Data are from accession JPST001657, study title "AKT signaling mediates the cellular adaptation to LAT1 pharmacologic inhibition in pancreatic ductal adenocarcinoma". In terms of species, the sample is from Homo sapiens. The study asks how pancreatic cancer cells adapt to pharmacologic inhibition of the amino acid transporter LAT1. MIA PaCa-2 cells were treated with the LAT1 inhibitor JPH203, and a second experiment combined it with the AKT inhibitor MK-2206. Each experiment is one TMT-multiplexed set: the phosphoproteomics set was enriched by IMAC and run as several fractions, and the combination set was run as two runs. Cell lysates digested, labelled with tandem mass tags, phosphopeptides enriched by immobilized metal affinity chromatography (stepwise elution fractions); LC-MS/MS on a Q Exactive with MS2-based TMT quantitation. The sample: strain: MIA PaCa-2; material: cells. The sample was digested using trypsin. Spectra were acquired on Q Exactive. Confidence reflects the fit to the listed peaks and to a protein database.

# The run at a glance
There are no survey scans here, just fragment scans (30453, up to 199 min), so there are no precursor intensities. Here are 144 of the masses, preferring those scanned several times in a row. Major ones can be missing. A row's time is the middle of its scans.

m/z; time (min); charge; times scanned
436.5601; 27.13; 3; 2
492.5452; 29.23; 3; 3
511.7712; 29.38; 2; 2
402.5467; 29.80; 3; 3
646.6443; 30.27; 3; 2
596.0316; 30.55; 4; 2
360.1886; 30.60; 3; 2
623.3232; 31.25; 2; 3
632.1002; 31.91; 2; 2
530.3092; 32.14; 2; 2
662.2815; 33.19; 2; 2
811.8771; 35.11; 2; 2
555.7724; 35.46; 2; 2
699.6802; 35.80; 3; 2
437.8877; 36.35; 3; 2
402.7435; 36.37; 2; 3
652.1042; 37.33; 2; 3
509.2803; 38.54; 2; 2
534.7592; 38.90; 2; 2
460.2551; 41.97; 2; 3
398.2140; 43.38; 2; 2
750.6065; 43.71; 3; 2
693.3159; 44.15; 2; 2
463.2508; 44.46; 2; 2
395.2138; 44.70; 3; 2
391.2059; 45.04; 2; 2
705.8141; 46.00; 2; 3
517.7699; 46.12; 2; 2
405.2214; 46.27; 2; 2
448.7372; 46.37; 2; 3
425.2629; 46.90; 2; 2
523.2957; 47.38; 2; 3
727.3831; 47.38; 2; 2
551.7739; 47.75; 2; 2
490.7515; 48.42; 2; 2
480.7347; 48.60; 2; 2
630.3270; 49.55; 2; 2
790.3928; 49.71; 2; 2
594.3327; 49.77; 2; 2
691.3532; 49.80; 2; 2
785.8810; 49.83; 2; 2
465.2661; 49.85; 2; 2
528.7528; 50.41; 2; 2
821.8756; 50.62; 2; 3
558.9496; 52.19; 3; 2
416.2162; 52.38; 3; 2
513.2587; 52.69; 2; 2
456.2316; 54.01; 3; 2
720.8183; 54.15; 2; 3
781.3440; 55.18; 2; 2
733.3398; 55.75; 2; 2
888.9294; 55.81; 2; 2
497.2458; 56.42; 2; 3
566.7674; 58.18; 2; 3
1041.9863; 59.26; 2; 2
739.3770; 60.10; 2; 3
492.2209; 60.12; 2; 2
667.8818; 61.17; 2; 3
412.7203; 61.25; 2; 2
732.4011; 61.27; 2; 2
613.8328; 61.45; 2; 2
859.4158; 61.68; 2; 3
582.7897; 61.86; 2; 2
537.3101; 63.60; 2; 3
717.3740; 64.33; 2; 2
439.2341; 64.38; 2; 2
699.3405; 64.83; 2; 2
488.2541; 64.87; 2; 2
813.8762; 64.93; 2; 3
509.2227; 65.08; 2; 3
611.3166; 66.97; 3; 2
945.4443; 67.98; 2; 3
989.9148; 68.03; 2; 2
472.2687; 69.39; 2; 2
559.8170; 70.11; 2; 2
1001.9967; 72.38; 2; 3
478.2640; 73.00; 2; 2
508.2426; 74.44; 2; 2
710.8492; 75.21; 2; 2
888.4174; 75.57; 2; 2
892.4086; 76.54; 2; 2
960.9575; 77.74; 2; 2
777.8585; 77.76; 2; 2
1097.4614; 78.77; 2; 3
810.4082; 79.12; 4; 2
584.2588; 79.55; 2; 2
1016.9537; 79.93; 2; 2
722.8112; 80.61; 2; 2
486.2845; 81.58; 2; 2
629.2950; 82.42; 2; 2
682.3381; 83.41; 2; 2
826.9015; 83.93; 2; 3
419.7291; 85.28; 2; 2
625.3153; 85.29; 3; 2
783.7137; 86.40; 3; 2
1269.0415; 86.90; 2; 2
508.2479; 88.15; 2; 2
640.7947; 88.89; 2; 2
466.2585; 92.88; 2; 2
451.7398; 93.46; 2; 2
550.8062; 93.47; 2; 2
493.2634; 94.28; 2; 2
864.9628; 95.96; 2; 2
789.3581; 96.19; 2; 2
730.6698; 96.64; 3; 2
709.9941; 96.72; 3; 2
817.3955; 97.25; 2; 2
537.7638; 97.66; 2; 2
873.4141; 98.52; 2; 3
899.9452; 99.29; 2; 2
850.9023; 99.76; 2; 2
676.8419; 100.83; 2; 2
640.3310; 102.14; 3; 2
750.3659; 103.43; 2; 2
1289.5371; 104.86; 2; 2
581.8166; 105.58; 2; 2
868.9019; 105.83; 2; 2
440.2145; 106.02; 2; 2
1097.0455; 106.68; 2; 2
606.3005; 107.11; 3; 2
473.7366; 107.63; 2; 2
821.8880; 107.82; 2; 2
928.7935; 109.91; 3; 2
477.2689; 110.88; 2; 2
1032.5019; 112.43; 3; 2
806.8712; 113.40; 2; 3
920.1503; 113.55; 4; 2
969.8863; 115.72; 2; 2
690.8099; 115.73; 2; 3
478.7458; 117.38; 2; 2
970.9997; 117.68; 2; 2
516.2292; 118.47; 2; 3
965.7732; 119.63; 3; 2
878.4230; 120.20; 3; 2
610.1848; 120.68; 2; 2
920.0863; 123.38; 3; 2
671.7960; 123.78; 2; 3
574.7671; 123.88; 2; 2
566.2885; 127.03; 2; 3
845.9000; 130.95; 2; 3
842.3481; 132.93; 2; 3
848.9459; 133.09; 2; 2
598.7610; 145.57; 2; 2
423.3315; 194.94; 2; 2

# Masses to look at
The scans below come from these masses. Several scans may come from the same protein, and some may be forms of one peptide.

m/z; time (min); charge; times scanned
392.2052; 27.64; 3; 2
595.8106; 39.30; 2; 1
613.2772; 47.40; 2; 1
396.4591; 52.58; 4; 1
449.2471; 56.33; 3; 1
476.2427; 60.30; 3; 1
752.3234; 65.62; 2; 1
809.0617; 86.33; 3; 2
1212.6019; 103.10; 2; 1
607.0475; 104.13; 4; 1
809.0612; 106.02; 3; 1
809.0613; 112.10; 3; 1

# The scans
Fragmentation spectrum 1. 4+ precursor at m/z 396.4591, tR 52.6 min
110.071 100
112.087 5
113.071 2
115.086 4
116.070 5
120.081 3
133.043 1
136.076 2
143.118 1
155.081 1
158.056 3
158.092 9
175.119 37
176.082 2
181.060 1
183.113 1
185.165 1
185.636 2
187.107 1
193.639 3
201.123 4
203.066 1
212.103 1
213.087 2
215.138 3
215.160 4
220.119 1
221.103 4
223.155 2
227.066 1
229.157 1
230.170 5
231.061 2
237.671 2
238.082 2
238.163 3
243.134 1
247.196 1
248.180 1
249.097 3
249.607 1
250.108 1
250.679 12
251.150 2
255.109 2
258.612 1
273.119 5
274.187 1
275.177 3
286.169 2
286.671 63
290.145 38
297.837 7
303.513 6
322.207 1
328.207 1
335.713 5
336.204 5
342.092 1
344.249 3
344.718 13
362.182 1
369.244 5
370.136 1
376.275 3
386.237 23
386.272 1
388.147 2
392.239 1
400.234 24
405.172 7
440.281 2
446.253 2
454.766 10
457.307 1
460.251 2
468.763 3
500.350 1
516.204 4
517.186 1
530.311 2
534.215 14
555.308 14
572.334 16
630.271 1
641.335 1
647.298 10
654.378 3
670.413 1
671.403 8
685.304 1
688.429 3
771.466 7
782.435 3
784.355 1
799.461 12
Peptide: [TMT6plex]-RADVQHLEDDR
Certainty: 99%
Source protein: Centrosomal protein of 55 kDa (CEP55, Q53EZ4)
Identified fragments:
* 175.12 = y1
* 290.15 = y2
* 405.17 = y3
* 534.22 = y4
* 647.30 = y5
* 784.36 = y6
* 386.27 = b1
* 193.64 = b1++
* 457.31 = b2
* 229.16 = b2++
* 572.33 = b3
* 286.67 = b3++
* 671.40 = b4
* 336.20 = b4++
* 799.46 = b5
* 400.23 = b5++
* 468.76 = b6++
* 158.09 = y1-NH3
* 273.12 = y2-NH3
* 388.15 = y3-NH3
* 516.20 = y4-H2O
* 517.19 = y4-NH3
* 630.27 = y5-NH3
* 440.28 = b2-NH3
* 555.31 = b3-NH3
* 654.38 = b4-NH3
* 782.44 = b5-NH3
* 460.25 = b6-NH3++
* 771.47 = a5
* 203.07 = internal DD-CO
* 215.14 = internal LE-CO
* 223.16 = internal HL-CO
* 231.06 = internal DD
* 243.13 = internal LE
* 251.15 = internal HL
* 110.07 = immonium H
* 112.09 = immonium R-NH3
* 230.17 = tag ion

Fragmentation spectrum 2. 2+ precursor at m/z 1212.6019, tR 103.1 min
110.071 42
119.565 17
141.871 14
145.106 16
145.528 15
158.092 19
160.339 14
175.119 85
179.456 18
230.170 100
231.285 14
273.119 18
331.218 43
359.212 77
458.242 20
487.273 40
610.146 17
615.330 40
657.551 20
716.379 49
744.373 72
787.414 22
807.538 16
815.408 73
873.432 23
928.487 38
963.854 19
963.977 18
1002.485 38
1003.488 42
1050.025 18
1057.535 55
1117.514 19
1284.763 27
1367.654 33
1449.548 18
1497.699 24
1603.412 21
Peptide: [TMT6plex]-EQQEAIEHIDEVQNEIDR
Certainty: 99%
Source protein: Protein SET (SET, Q01105) (or a close relative)
Identified fragments:
* 175.12 = y1
* 1002.49 = y8
* 1117.51 = y9
* 1367.65 = y11
* 359.21 = b1
* 487.27 = b2
* 615.33 = b3
* 744.37 = b4
* 815.41 = b5
* 928.49 = b6
* 1057.54 = b7
* 158.09 = y1-NH3
* 273.12 = y2-NH3
* 331.22 = a1
* 716.38 = a4
* 787.41 = a5
* 110.07 = immonium H
* 230.17 = tag ion
* 1003.49 = y8 isotope

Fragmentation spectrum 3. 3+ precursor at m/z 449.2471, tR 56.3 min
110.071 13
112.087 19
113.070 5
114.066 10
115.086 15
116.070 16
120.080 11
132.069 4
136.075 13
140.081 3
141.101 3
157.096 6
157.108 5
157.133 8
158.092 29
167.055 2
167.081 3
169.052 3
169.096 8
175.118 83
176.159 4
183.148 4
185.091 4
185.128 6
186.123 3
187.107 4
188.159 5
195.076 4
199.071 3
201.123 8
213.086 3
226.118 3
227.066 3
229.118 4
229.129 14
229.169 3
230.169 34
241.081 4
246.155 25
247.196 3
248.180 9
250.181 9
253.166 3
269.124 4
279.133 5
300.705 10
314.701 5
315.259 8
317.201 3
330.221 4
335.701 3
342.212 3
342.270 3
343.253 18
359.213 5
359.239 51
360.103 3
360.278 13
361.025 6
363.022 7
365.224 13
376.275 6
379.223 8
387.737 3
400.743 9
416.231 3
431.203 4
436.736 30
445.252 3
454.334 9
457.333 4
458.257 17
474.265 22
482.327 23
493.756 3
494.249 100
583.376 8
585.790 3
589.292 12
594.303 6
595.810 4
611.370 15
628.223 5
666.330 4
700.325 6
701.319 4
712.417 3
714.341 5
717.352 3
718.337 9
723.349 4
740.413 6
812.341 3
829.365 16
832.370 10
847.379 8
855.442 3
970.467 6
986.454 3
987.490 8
Peptide: [TMT6plex]-LREEN[Deamidated]DIAR
Certainty: 99%
Source protein: Centrosomal protein of 55 kDa (CEP55, Q53EZ4)
Identified fragments:
* 175.12 = y1
* 246.16 = y2
* 359.24 = y3
* 474.27 = y4
* 589.29 = y5
* 718.34 = y6
* 847.38 = y7
* 343.25 = b1
* 250.18 = b2++
* 314.70 = b3++
* 379.22 = b4++
* 436.74 = b5++
* 987.49 = b6
* 494.25 = b6++
* 157.11 = y1-H2O
* 158.09 = y1-NH3
* 229.13 = y2-NH3
* 342.21 = y3-NH3
* 700.33 = y6-H2O
* 829.37 = y7-H2O
* 986.45 = y8-NH3
* 482.33 = b2-NH3
* 611.37 = b3-NH3
* 740.41 = b4-NH3
* 855.44 = b5-NH3
* 970.47 = b6-NH3
* 315.26 = a1
* 157.13 = internal IA-CO
* 185.13 = internal IA
* 201.12 = internal DI-CO
* 229.12 = internal DI
* 360.10 = internal EN[Deamidated]D
* 112.09 = immonium R-NH3
* 230.17 = tag ion

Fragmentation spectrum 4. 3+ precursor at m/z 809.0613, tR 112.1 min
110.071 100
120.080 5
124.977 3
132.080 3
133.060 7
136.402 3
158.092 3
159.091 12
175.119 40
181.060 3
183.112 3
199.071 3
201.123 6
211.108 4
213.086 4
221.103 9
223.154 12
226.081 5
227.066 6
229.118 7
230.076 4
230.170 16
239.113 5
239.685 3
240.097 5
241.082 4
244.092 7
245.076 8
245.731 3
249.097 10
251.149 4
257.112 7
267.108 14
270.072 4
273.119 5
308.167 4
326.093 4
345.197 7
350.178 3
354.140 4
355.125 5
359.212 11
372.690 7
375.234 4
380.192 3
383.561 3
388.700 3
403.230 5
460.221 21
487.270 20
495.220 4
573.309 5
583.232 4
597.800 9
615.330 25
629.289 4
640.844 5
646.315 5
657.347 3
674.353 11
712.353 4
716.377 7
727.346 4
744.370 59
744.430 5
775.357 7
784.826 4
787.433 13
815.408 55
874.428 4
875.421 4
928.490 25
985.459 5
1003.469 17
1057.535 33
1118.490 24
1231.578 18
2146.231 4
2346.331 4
Against scan 2, the neutral mass is about 0.97 Da heavier. Recurring here: scan 2's b1, b2, b3, b4, b5, b6, b7 and y1. Shifted by that mass: scan 2's y8 to 1003.47, y9 to 1118.49.
Peptide: [TMT6plex]-EQQEAIEHIDEVQ[Deamidated]NEIDR
Certainty: 95%
Source protein: Protein SET (SET, Q01105) (or a close relative)
Identified fragments:
* 175.12 = y1
* 403.23 = y3
* 646.32 = y5
* 775.36 = y6
* 874.43 = y7
* 1003.47 = y8
* 1118.49 = y9
* 1231.58 = y10
* 359.21 = b1
* 487.27 = b2
* 615.33 = b3
* 744.37 = b4
* 815.41 = b5
* 928.49 = b6
* 1057.54 = b7
* 597.80 = b8++
* 158.09 = y1-NH3
* 273.12 = y2-NH3
* 629.29 = y5-NH3
* 985.46 = y8-H2O
* 727.35 = b4-NH3
* 716.38 = a4
* 201.12 = internal ID-CO
* 223.15 = internal HI-CO
* 227.07 = internal DE-H2O
* 229.12 = internal ID
* 239.11 = internal EH-CO
* 244.09 = internal Q[Deamidated]N
* 245.08 = internal DE
* 249.10 = internal EH-H2O
* 251.15 = internal HI
* 267.11 = internal EH
* 380.19 = internal IEH
* 495.22 = internal EHID
* 110.07 = immonium H
* 230.17 = tag ion

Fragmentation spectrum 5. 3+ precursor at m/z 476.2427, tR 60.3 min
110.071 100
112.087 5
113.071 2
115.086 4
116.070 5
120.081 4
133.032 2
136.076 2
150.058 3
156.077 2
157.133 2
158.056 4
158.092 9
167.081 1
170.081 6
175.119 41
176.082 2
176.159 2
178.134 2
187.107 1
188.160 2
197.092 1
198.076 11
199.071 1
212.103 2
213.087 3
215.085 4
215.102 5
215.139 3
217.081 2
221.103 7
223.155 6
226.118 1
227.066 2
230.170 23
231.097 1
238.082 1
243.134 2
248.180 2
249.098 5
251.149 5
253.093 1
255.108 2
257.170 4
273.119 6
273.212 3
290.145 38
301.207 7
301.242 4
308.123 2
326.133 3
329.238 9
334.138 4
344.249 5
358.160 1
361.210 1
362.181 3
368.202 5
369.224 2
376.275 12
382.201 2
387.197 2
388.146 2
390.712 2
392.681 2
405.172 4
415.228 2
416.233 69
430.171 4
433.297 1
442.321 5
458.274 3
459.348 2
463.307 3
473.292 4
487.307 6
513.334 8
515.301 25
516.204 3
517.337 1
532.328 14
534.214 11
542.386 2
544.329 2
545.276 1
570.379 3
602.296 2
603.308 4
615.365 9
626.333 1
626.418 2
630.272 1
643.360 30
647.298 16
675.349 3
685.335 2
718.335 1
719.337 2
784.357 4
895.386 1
Against scan 1, this peptide measures about 156.10 Da lighter. Recurring here: that scan's y1, y2, y3, y4, y5 and y6. Shifted by that mass, divided by the ion's charge: scan 1's b2 to 301.21 (b1 here), b3 to 416.23 (b2 here), b4 to 515.30 (b3 here), b5 to 643.36 (b4 here), b6++ to 390.71 (b5++ here).
Peptide: [TMT6plex]-ADVQHLEDDR
Certainty: 99%
Source protein: Centrosomal protein of 55 kDa (CEP55, Q53EZ4)
Identified fragments:
* 175.12 = y1
* 290.15 = y2
* 405.17 = y3
* 534.21 = y4
* 647.30 = y5
* 784.36 = y6
* 392.68 = y6++
* 301.21 = b1
* 416.23 = b2
* 515.30 = b3
* 643.36 = b4
* 390.71 = b5++
* 158.09 = y1-NH3
* 273.12 = y2-NH3
* 388.15 = y3-NH3
* 516.20 = y4-H2O
* 630.27 = y5-NH3
* 895.39 = y7-NH3
* 626.33 = b4-NH3
* 382.20 = b5-NH3++
* 273.21 = a1
* 487.31 = a3
* 615.37 = a4
* 187.11 = internal DV-CO
* 215.10 = internal DV
* 215.14 = internal LE-CO
* 223.16 = internal HL-CO
* 243.13 = internal LE
* 251.15 = internal HL
* 358.16 = internal LED
* 110.07 = immonium H
* 112.09 = immonium R-NH3
* 230.17 = tag ion

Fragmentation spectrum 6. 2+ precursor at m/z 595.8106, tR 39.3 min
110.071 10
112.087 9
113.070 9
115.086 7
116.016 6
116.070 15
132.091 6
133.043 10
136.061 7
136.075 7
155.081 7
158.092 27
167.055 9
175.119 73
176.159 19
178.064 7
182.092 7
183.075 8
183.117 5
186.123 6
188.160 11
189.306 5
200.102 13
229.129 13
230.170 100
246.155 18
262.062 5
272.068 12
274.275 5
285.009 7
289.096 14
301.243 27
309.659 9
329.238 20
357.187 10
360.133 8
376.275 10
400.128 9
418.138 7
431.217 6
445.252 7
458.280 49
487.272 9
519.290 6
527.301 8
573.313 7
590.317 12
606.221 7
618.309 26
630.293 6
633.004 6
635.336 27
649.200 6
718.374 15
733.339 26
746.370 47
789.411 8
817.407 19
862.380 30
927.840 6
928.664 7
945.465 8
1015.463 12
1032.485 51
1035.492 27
Peptide: [TMT6plex]-VEC[Carbamidomethyl]QAQAR
Certainty: 99%
Source protein: Nuclear autoantigen Sp-100 (SP100, P23497)
Identified fragments:
* 175.12 = y1
* 246.16 = y2
* 445.25 = y4
* 573.31 = y5
* 733.34 = y6
* 862.38 = y7
* 329.24 = b1
* 458.28 = b2
* 618.31 = b3
* 746.37 = b4
* 817.41 = b5
* 945.47 = b6
* 158.09 = y1-NH3
* 229.13 = y2-NH3
* 357.19 = y3-NH3
* 301.24 = a1
* 590.32 = a3
* 718.37 = a4
* 789.41 = a5
* 200.10 = internal QA
* 289.10 = internal C[Carbamidomethyl]Q
* 360.13 = internal C[Carbamidomethyl]QA
* 400.13 = internal EC[Carbamidomethyl]Q-H2O
* 418.14 = internal EC[Carbamidomethyl]Q
* 112.09 = immonium R-NH3
* 133.04 = immonium C(cam)
* 230.17 = tag ion

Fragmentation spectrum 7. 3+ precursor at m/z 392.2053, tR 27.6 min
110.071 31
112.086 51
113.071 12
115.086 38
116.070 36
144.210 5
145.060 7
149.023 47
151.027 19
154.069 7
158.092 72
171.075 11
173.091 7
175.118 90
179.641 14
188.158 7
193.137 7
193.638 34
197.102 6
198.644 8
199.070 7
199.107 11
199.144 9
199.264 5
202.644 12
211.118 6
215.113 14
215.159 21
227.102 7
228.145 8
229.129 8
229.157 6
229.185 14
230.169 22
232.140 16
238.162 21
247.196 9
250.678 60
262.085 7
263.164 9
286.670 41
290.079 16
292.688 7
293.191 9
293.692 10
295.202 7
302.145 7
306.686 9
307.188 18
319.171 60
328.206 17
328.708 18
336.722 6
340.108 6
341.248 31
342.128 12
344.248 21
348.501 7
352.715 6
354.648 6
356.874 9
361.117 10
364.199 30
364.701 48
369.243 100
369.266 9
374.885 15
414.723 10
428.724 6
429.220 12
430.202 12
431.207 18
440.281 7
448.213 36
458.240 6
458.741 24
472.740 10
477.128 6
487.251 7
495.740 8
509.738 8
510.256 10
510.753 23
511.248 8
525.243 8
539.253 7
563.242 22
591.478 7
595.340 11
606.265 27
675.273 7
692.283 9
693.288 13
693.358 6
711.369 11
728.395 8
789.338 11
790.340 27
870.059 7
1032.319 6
Peptide: [TMT6plex]-RPEDESGR
Certainty: 99%
Source protein: Regulator of nonsense transcripts 3B (UPF3B, Q9BZI7)
Identified fragments:
* 175.12 = y1
* 232.14 = y2
* 319.17 = y3
* 448.21 = y4
* 563.24 = y5
* 692.28 = y6
* 789.34 = y7
* 193.64 = b1++
* 306.69 = b3++
* 364.20 = b4++
* 428.72 = b5++
* 158.09 = y1-NH3
* 215.11 = y2-NH3
* 302.15 = y3-NH3
* 430.20 = y4-H2O
* 595.34 = b3-NH3
* 342.13 = internal PED
* 112.09 = immonium R-NH3
* 230.17 = tag ion

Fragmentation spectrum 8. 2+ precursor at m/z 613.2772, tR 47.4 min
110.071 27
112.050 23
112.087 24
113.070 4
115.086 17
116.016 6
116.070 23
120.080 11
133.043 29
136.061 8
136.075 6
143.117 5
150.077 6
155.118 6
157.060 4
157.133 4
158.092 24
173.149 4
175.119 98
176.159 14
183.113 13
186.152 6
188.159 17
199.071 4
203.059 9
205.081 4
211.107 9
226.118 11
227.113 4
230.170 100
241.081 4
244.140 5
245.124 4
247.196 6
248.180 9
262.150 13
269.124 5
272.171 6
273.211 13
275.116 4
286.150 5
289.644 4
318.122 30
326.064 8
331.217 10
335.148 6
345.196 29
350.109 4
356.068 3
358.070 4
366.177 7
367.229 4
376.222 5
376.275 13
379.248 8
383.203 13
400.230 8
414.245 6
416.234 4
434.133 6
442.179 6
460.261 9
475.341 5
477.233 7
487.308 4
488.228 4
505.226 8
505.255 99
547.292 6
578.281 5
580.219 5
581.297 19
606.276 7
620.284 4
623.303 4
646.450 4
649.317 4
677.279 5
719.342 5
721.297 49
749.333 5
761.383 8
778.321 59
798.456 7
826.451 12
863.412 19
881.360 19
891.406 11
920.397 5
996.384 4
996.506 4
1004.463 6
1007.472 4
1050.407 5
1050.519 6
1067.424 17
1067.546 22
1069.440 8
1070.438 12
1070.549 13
Peptide: [TMT6plex]-DC[Carbamidomethyl]TDGIC[Carbamidomethyl]R
Certainty: 99%
Source protein: Transcription factor RelB (RELB, Q01201)
Identified fragments:
* 175.12 = y1
* 335.15 = y2
* 505.26 = y4
* 620.28 = y5
* 881.36 = y7
* 345.20 = b1
* 505.23 = b2
* 606.28 = b3
* 721.30 = b4
* 778.32 = b5
* 891.41 = b6
* 158.09 = y1-NH3
* 318.12 = y2-NH3
* 488.23 = y4-NH3
* 477.23 = a2
* 578.28 = a3
* 863.41 = a6
* 434.13 = internal C[Carbamidomethyl]TDG
* 112.09 = immonium R-NH3
* 133.04 = immonium C(cam)
* 230.17 = tag ion

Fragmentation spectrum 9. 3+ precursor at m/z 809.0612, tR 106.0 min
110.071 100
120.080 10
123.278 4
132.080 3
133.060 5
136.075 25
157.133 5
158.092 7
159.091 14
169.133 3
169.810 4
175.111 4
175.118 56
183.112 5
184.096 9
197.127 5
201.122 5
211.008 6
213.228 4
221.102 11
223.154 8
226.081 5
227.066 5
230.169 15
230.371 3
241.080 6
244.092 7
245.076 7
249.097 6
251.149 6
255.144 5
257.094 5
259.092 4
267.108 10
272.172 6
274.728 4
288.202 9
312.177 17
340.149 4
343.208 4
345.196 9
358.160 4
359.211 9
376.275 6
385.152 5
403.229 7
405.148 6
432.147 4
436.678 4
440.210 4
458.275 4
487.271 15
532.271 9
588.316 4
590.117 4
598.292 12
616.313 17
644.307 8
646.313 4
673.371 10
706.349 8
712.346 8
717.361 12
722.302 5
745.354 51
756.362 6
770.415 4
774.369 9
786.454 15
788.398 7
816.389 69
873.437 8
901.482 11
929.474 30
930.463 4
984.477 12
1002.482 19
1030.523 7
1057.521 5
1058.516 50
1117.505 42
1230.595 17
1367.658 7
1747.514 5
The same precursor as scan 4, but 6 min earlier. A modification may sit on another residue here, which would move the fragments between the two sites. Shared peaks include that scan's b1, b2, y1, y3 and y5.
Peptide: [TMT6plex]-EQQ[Deamidated]EAIEHIDEVQNEIDR
Certainty: 98%
Source protein: Protein SET (SET, Q01105) (or a close relative)
Identified fragments:
* 175.12 = y1
* 403.23 = y3
* 532.27 = y4
* 646.31 = y5
* 774.37 = y6
* 873.44 = y7
* 1002.48 = y8
* 1117.51 = y9
* 1230.60 = y10
* 1367.66 = y11
* 359.21 = b1
* 487.27 = b2
* 616.31 = b3
* 745.35 = b4
* 816.39 = b5
* 929.47 = b6
* 1058.52 = b7
* 598.29 = b8++
* 712.35 = b10++
* 158.09 = y1-NH3
* 756.36 = y6-H2O
* 984.48 = y8-H2O
* 588.32 = a3
* 717.36 = a4
* 788.40 = a5
* 901.48 = a6
* 1030.52 = a7
* 223.15 = internal HI-CO
* 226.08 = internal NE-H2O
* 227.07 = internal DE-H2O
* 241.08 = internal Q[Deamidated]E-H2O
* 244.09 = internal NE
* 245.08 = internal DE
* 249.10 = internal EH-H2O
* 251.15 = internal HI
* 259.09 = internal Q[Deamidated]E
* 267.11 = internal EH
* 340.15 = internal IDE-H2O
* 358.16 = internal IDE
* 110.07 = immonium H
* 230.17 = tag ion

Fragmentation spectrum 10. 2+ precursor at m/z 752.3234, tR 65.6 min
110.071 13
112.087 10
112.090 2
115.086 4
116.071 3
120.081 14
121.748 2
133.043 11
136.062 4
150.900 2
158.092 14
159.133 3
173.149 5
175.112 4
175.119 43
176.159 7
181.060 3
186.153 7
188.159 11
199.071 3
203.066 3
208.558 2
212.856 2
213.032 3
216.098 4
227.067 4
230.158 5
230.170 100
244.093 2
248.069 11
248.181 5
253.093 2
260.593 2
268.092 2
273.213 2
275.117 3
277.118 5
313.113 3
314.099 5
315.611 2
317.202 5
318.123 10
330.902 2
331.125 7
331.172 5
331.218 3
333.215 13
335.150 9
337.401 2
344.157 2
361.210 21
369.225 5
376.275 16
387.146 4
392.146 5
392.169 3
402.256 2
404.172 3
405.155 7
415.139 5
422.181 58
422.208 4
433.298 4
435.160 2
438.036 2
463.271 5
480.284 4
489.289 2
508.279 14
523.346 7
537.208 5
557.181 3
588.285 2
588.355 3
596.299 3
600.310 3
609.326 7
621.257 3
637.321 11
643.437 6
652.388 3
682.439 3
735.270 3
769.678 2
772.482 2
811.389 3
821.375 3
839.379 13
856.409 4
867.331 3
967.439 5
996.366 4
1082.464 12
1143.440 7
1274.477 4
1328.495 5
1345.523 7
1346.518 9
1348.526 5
Peptide: [TMT6plex]-MFEDSQDSC[Carbamidomethyl]R
Certainty: 99%
Source protein: Nuclear autoantigen Sp-100 (SP100, P23497)
Identified fragments:
* 175.12 = y1
* 335.15 = y2
* 422.18 = y3
* 537.21 = y4
* 867.33 = y7
* 996.37 = y8
* 1143.44 = y9
* 361.21 = b1
* 508.28 = b2
* 637.32 = b3
* 839.38 = b5
* 967.44 = b6
* 1082.46 = b7
* 158.09 = y1-NH3
* 318.12 = y2-NH3
* 404.17 = y3-H2O
* 405.16 = y3-NH3
* 735.27 = y6-NH3
* 821.38 = b5-H2O
* 333.22 = a1
* 480.28 = a2
* 609.33 = a3
* 811.39 = a5
* 313.11 = internal DSQ-H2O
* 331.13 = internal DSQ
* 392.15 = internal FED
* 112.09 = immonium R-NH3
* 120.08 = immonium F
* 133.04 = immonium C(cam)
* 230.17 = tag ion

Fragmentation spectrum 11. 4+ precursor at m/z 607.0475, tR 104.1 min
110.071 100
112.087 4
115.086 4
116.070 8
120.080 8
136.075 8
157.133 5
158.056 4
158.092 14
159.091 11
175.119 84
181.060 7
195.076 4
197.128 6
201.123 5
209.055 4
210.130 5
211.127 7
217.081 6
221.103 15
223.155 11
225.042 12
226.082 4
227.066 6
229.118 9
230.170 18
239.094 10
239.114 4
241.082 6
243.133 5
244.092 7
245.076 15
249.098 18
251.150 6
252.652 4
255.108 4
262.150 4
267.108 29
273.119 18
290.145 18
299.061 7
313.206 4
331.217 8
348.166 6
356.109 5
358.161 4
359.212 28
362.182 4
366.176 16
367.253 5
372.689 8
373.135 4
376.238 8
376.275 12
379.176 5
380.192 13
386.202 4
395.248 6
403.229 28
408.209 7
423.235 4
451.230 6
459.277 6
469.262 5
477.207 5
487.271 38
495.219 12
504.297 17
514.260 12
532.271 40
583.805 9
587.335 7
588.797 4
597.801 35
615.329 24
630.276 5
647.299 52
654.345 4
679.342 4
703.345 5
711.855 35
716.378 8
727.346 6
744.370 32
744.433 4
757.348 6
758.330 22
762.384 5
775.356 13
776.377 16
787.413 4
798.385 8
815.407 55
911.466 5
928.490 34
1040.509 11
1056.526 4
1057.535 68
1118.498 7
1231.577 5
The same neutral mass as scan 9, at another charge, but 2 min earlier. A modification may sit on another residue here, which would move the fragments between the two sites. Shared peaks include that scan's b1, b2, y1, y3 and y4.
Peptide: [TMT6plex]-EQQEAIEHIDEVQN[Deamidated]EIDR
Certainty: 99%
Source protein: Protein SET (SET, Q01105) (or a close relative)
Identified fragments:
* 175.12 = y1
* 290.15 = y2
* 403.23 = y3
* 532.27 = y4
* 647.30 = y5
* 775.36 = y6
* 1118.50 = y9
* 1231.58 = y10
* 359.21 = b1
* 487.27 = b2
* 615.33 = b3
* 744.37 = b4
* 815.41 = b5
* 928.49 = b6
* 1057.54 = b7
* 597.80 = b8++
* 654.35 = b9++
* 711.86 = b10++
* 776.38 = b11++
* 158.09 = y1-NH3
* 273.12 = y2-NH3
* 386.20 = y3-NH3
* 514.26 = y4-H2O
* 630.28 = y5-NH3
* 757.35 = y6-H2O
* 758.33 = y6-NH3
* 379.18 = y6-H2O++
* 469.26 = b2-H2O
* 727.35 = b4-NH3
* 798.39 = b5-NH3
* 911.47 = b6-NH3
* 1040.51 = b7-NH3
* 588.80 = b8-H2O++
* 703.35 = b10-NH3++
* 331.22 = a1
* 459.28 = a2
* 587.34 = a3
* 716.38 = a4
* 787.41 = a5
* 201.12 = internal ID-CO
* 217.08 = internal DE-CO
* 223.16 = internal HI-CO
* 227.07 = internal DE-H2O
* 229.12 = internal ID
* 239.11 = internal EH-CO
* 243.13 = internal IE
* 244.09 = internal QN[Deamidated]
* 245.08 = internal DE
* 249.10 = internal EH-H2O
* 251.15 = internal HI
* 267.11 = internal EH
* 358.16 = internal IDE
* 362.18 = internal IEH-H2O
* 366.18 = internal HID
* 373.14 = internal QN[Deamidated]E
* 380.19 = internal IEH
* 451.23 = internal AIEH
* 495.22 = internal EHID
* 110.07 = immonium H
* 112.09 = immonium R-NH3
* 230.17 = tag ion

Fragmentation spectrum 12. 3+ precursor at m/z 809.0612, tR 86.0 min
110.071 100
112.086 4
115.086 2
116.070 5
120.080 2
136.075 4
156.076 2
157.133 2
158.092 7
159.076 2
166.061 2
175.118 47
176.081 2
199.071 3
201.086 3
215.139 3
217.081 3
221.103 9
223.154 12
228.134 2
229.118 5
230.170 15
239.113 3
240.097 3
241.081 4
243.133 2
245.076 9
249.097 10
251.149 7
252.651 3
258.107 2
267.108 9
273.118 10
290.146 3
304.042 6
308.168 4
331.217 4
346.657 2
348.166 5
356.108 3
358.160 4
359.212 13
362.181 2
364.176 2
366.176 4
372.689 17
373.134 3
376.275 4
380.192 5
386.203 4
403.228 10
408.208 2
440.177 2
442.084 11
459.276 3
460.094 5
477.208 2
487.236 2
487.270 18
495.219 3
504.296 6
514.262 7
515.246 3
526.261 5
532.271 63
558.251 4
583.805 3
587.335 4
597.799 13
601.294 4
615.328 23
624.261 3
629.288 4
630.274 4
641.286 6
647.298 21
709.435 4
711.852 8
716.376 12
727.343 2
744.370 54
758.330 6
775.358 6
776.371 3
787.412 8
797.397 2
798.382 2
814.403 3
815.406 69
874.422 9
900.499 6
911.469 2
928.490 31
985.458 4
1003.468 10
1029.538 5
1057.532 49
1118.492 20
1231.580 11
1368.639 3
The same precursor as scan 9, but 20 min earlier. A modification may sit on another residue here, which would move the fragments between the two sites. Recurring here: that scan's b1, b2, y1, y3 and y4.
Peptide: [TMT6plex]-EQQEAIEHIDEVQN[Deamidated]EIDR
Certainty: 99%
Source protein: Protein SET (SET, Q01105) (or a close relative)
Identified fragments:
* 175.12 = y1
* 290.15 = y2
* 403.23 = y3
* 532.27 = y4
* 647.30 = y5
* 775.36 = y6
* 874.42 = y7
* 1003.47 = y8
* 1118.49 = y9
* 1231.58 = y10
* 1368.64 = y11
* 359.21 = b1
* 487.27 = b2
* 615.33 = b3
* 744.37 = b4
* 815.41 = b5
* 928.49 = b6
* 1057.53 = b7
* 597.80 = b8++
* 711.85 = b10++
* 776.37 = b11++
* 158.09 = y1-NH3
* 273.12 = y2-NH3
* 386.20 = y3-NH3
* 514.26 = y4-H2O
* 515.25 = y4-NH3
* 629.29 = y5-H2O
* 630.27 = y5-NH3
* 758.33 = y6-NH3
* 985.46 = y8-H2O
* 727.34 = b4-NH3
* 797.40 = b5-H2O
* 798.38 = b5-NH3
* 911.47 = b6-NH3
* 331.22 = a1
* 459.28 = a2
* 587.34 = a3
* 716.38 = a4
* 787.41 = a5
* 900.50 = a6
* 1029.54 = a7
* 201.09 = internal EA
* 215.14 = internal IE-CO
* 217.08 = internal DE-CO
* 223.15 = internal HI-CO
* 228.13 = internal VQ
* 229.12 = internal ID
* 239.11 = internal EH-CO
* 240.10 = internal QE-H2O
* 243.13 = internal IE
* 245.08 = internal DE
* 249.10 = internal EH-H2O
* 251.15 = internal HI
* 258.11 = internal QE
* 267.11 = internal EH
* 358.16 = internal IDE
* 362.18 = internal IEH-H2O
* 366.18 = internal HID
* 373.13 = internal QN[Deamidated]E
* 380.19 = internal IEH
* 495.22 = internal EHID
* 110.07 = immonium H
* 112.09 = immonium R-NH3
* 230.17 = tag ion

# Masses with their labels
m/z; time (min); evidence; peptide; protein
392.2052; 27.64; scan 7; [TMT6plex]-RPEDESGR; UPF3B
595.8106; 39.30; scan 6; [TMT6plex]-VEC[Carbamidomethyl]QAQAR; SP100
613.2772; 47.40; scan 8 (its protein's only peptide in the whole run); [TMT6plex]-DC[Carbamidomethyl]TDGIC[Carbamidomethyl]R; RELB (rests on one peptide)
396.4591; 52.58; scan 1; [TMT6plex]-RADVQHLEDDR; CEP55
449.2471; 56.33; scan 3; [TMT6plex]-LREEN[Deamidated]DIAR; CEP55
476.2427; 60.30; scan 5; [TMT6plex]-ADVQHLEDDR; CEP55
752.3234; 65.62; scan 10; [TMT6plex]-MFEDSQDSC[Carbamidomethyl]R; SP100
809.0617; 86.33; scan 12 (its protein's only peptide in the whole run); [TMT6plex]-EQQEAIEHIDEVQN[Deamidated]EIDR; SET (or a close relative) (rests on one peptide)
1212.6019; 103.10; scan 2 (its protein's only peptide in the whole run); [TMT6plex]-EQQEAIEHIDEVQNEIDR; SET (or a close relative) (rests on one peptide)
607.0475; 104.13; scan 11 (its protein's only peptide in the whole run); [TMT6plex]-EQQEAIEHIDEVQN[Deamidated]EIDR; SET (or a close relative) (rests on one peptide)
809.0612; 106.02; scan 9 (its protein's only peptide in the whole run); [TMT6plex]-EQQ[Deamidated]EAIEHIDEVQNEIDR; SET (or a close relative) (rests on one peptide)
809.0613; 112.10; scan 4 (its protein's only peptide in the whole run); [TMT6plex]-EQQEAIEHIDEVQ[Deamidated]NEIDR; SET (or a close relative) (rests on one peptide)

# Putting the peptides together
- Scans 1, 3 and 5: 3 peptides of Centrosomal protein of 55 kDa (CEP55, Q53EZ4). These scans cover residues 288-298 and 307-315 of its 464 residues.
- Scans 6 and 10: 2 peptides of Nuclear autoantigen Sp-100 (SP100, P23497). These scans cover residues 88-97 and 307-314 of its 879 residues.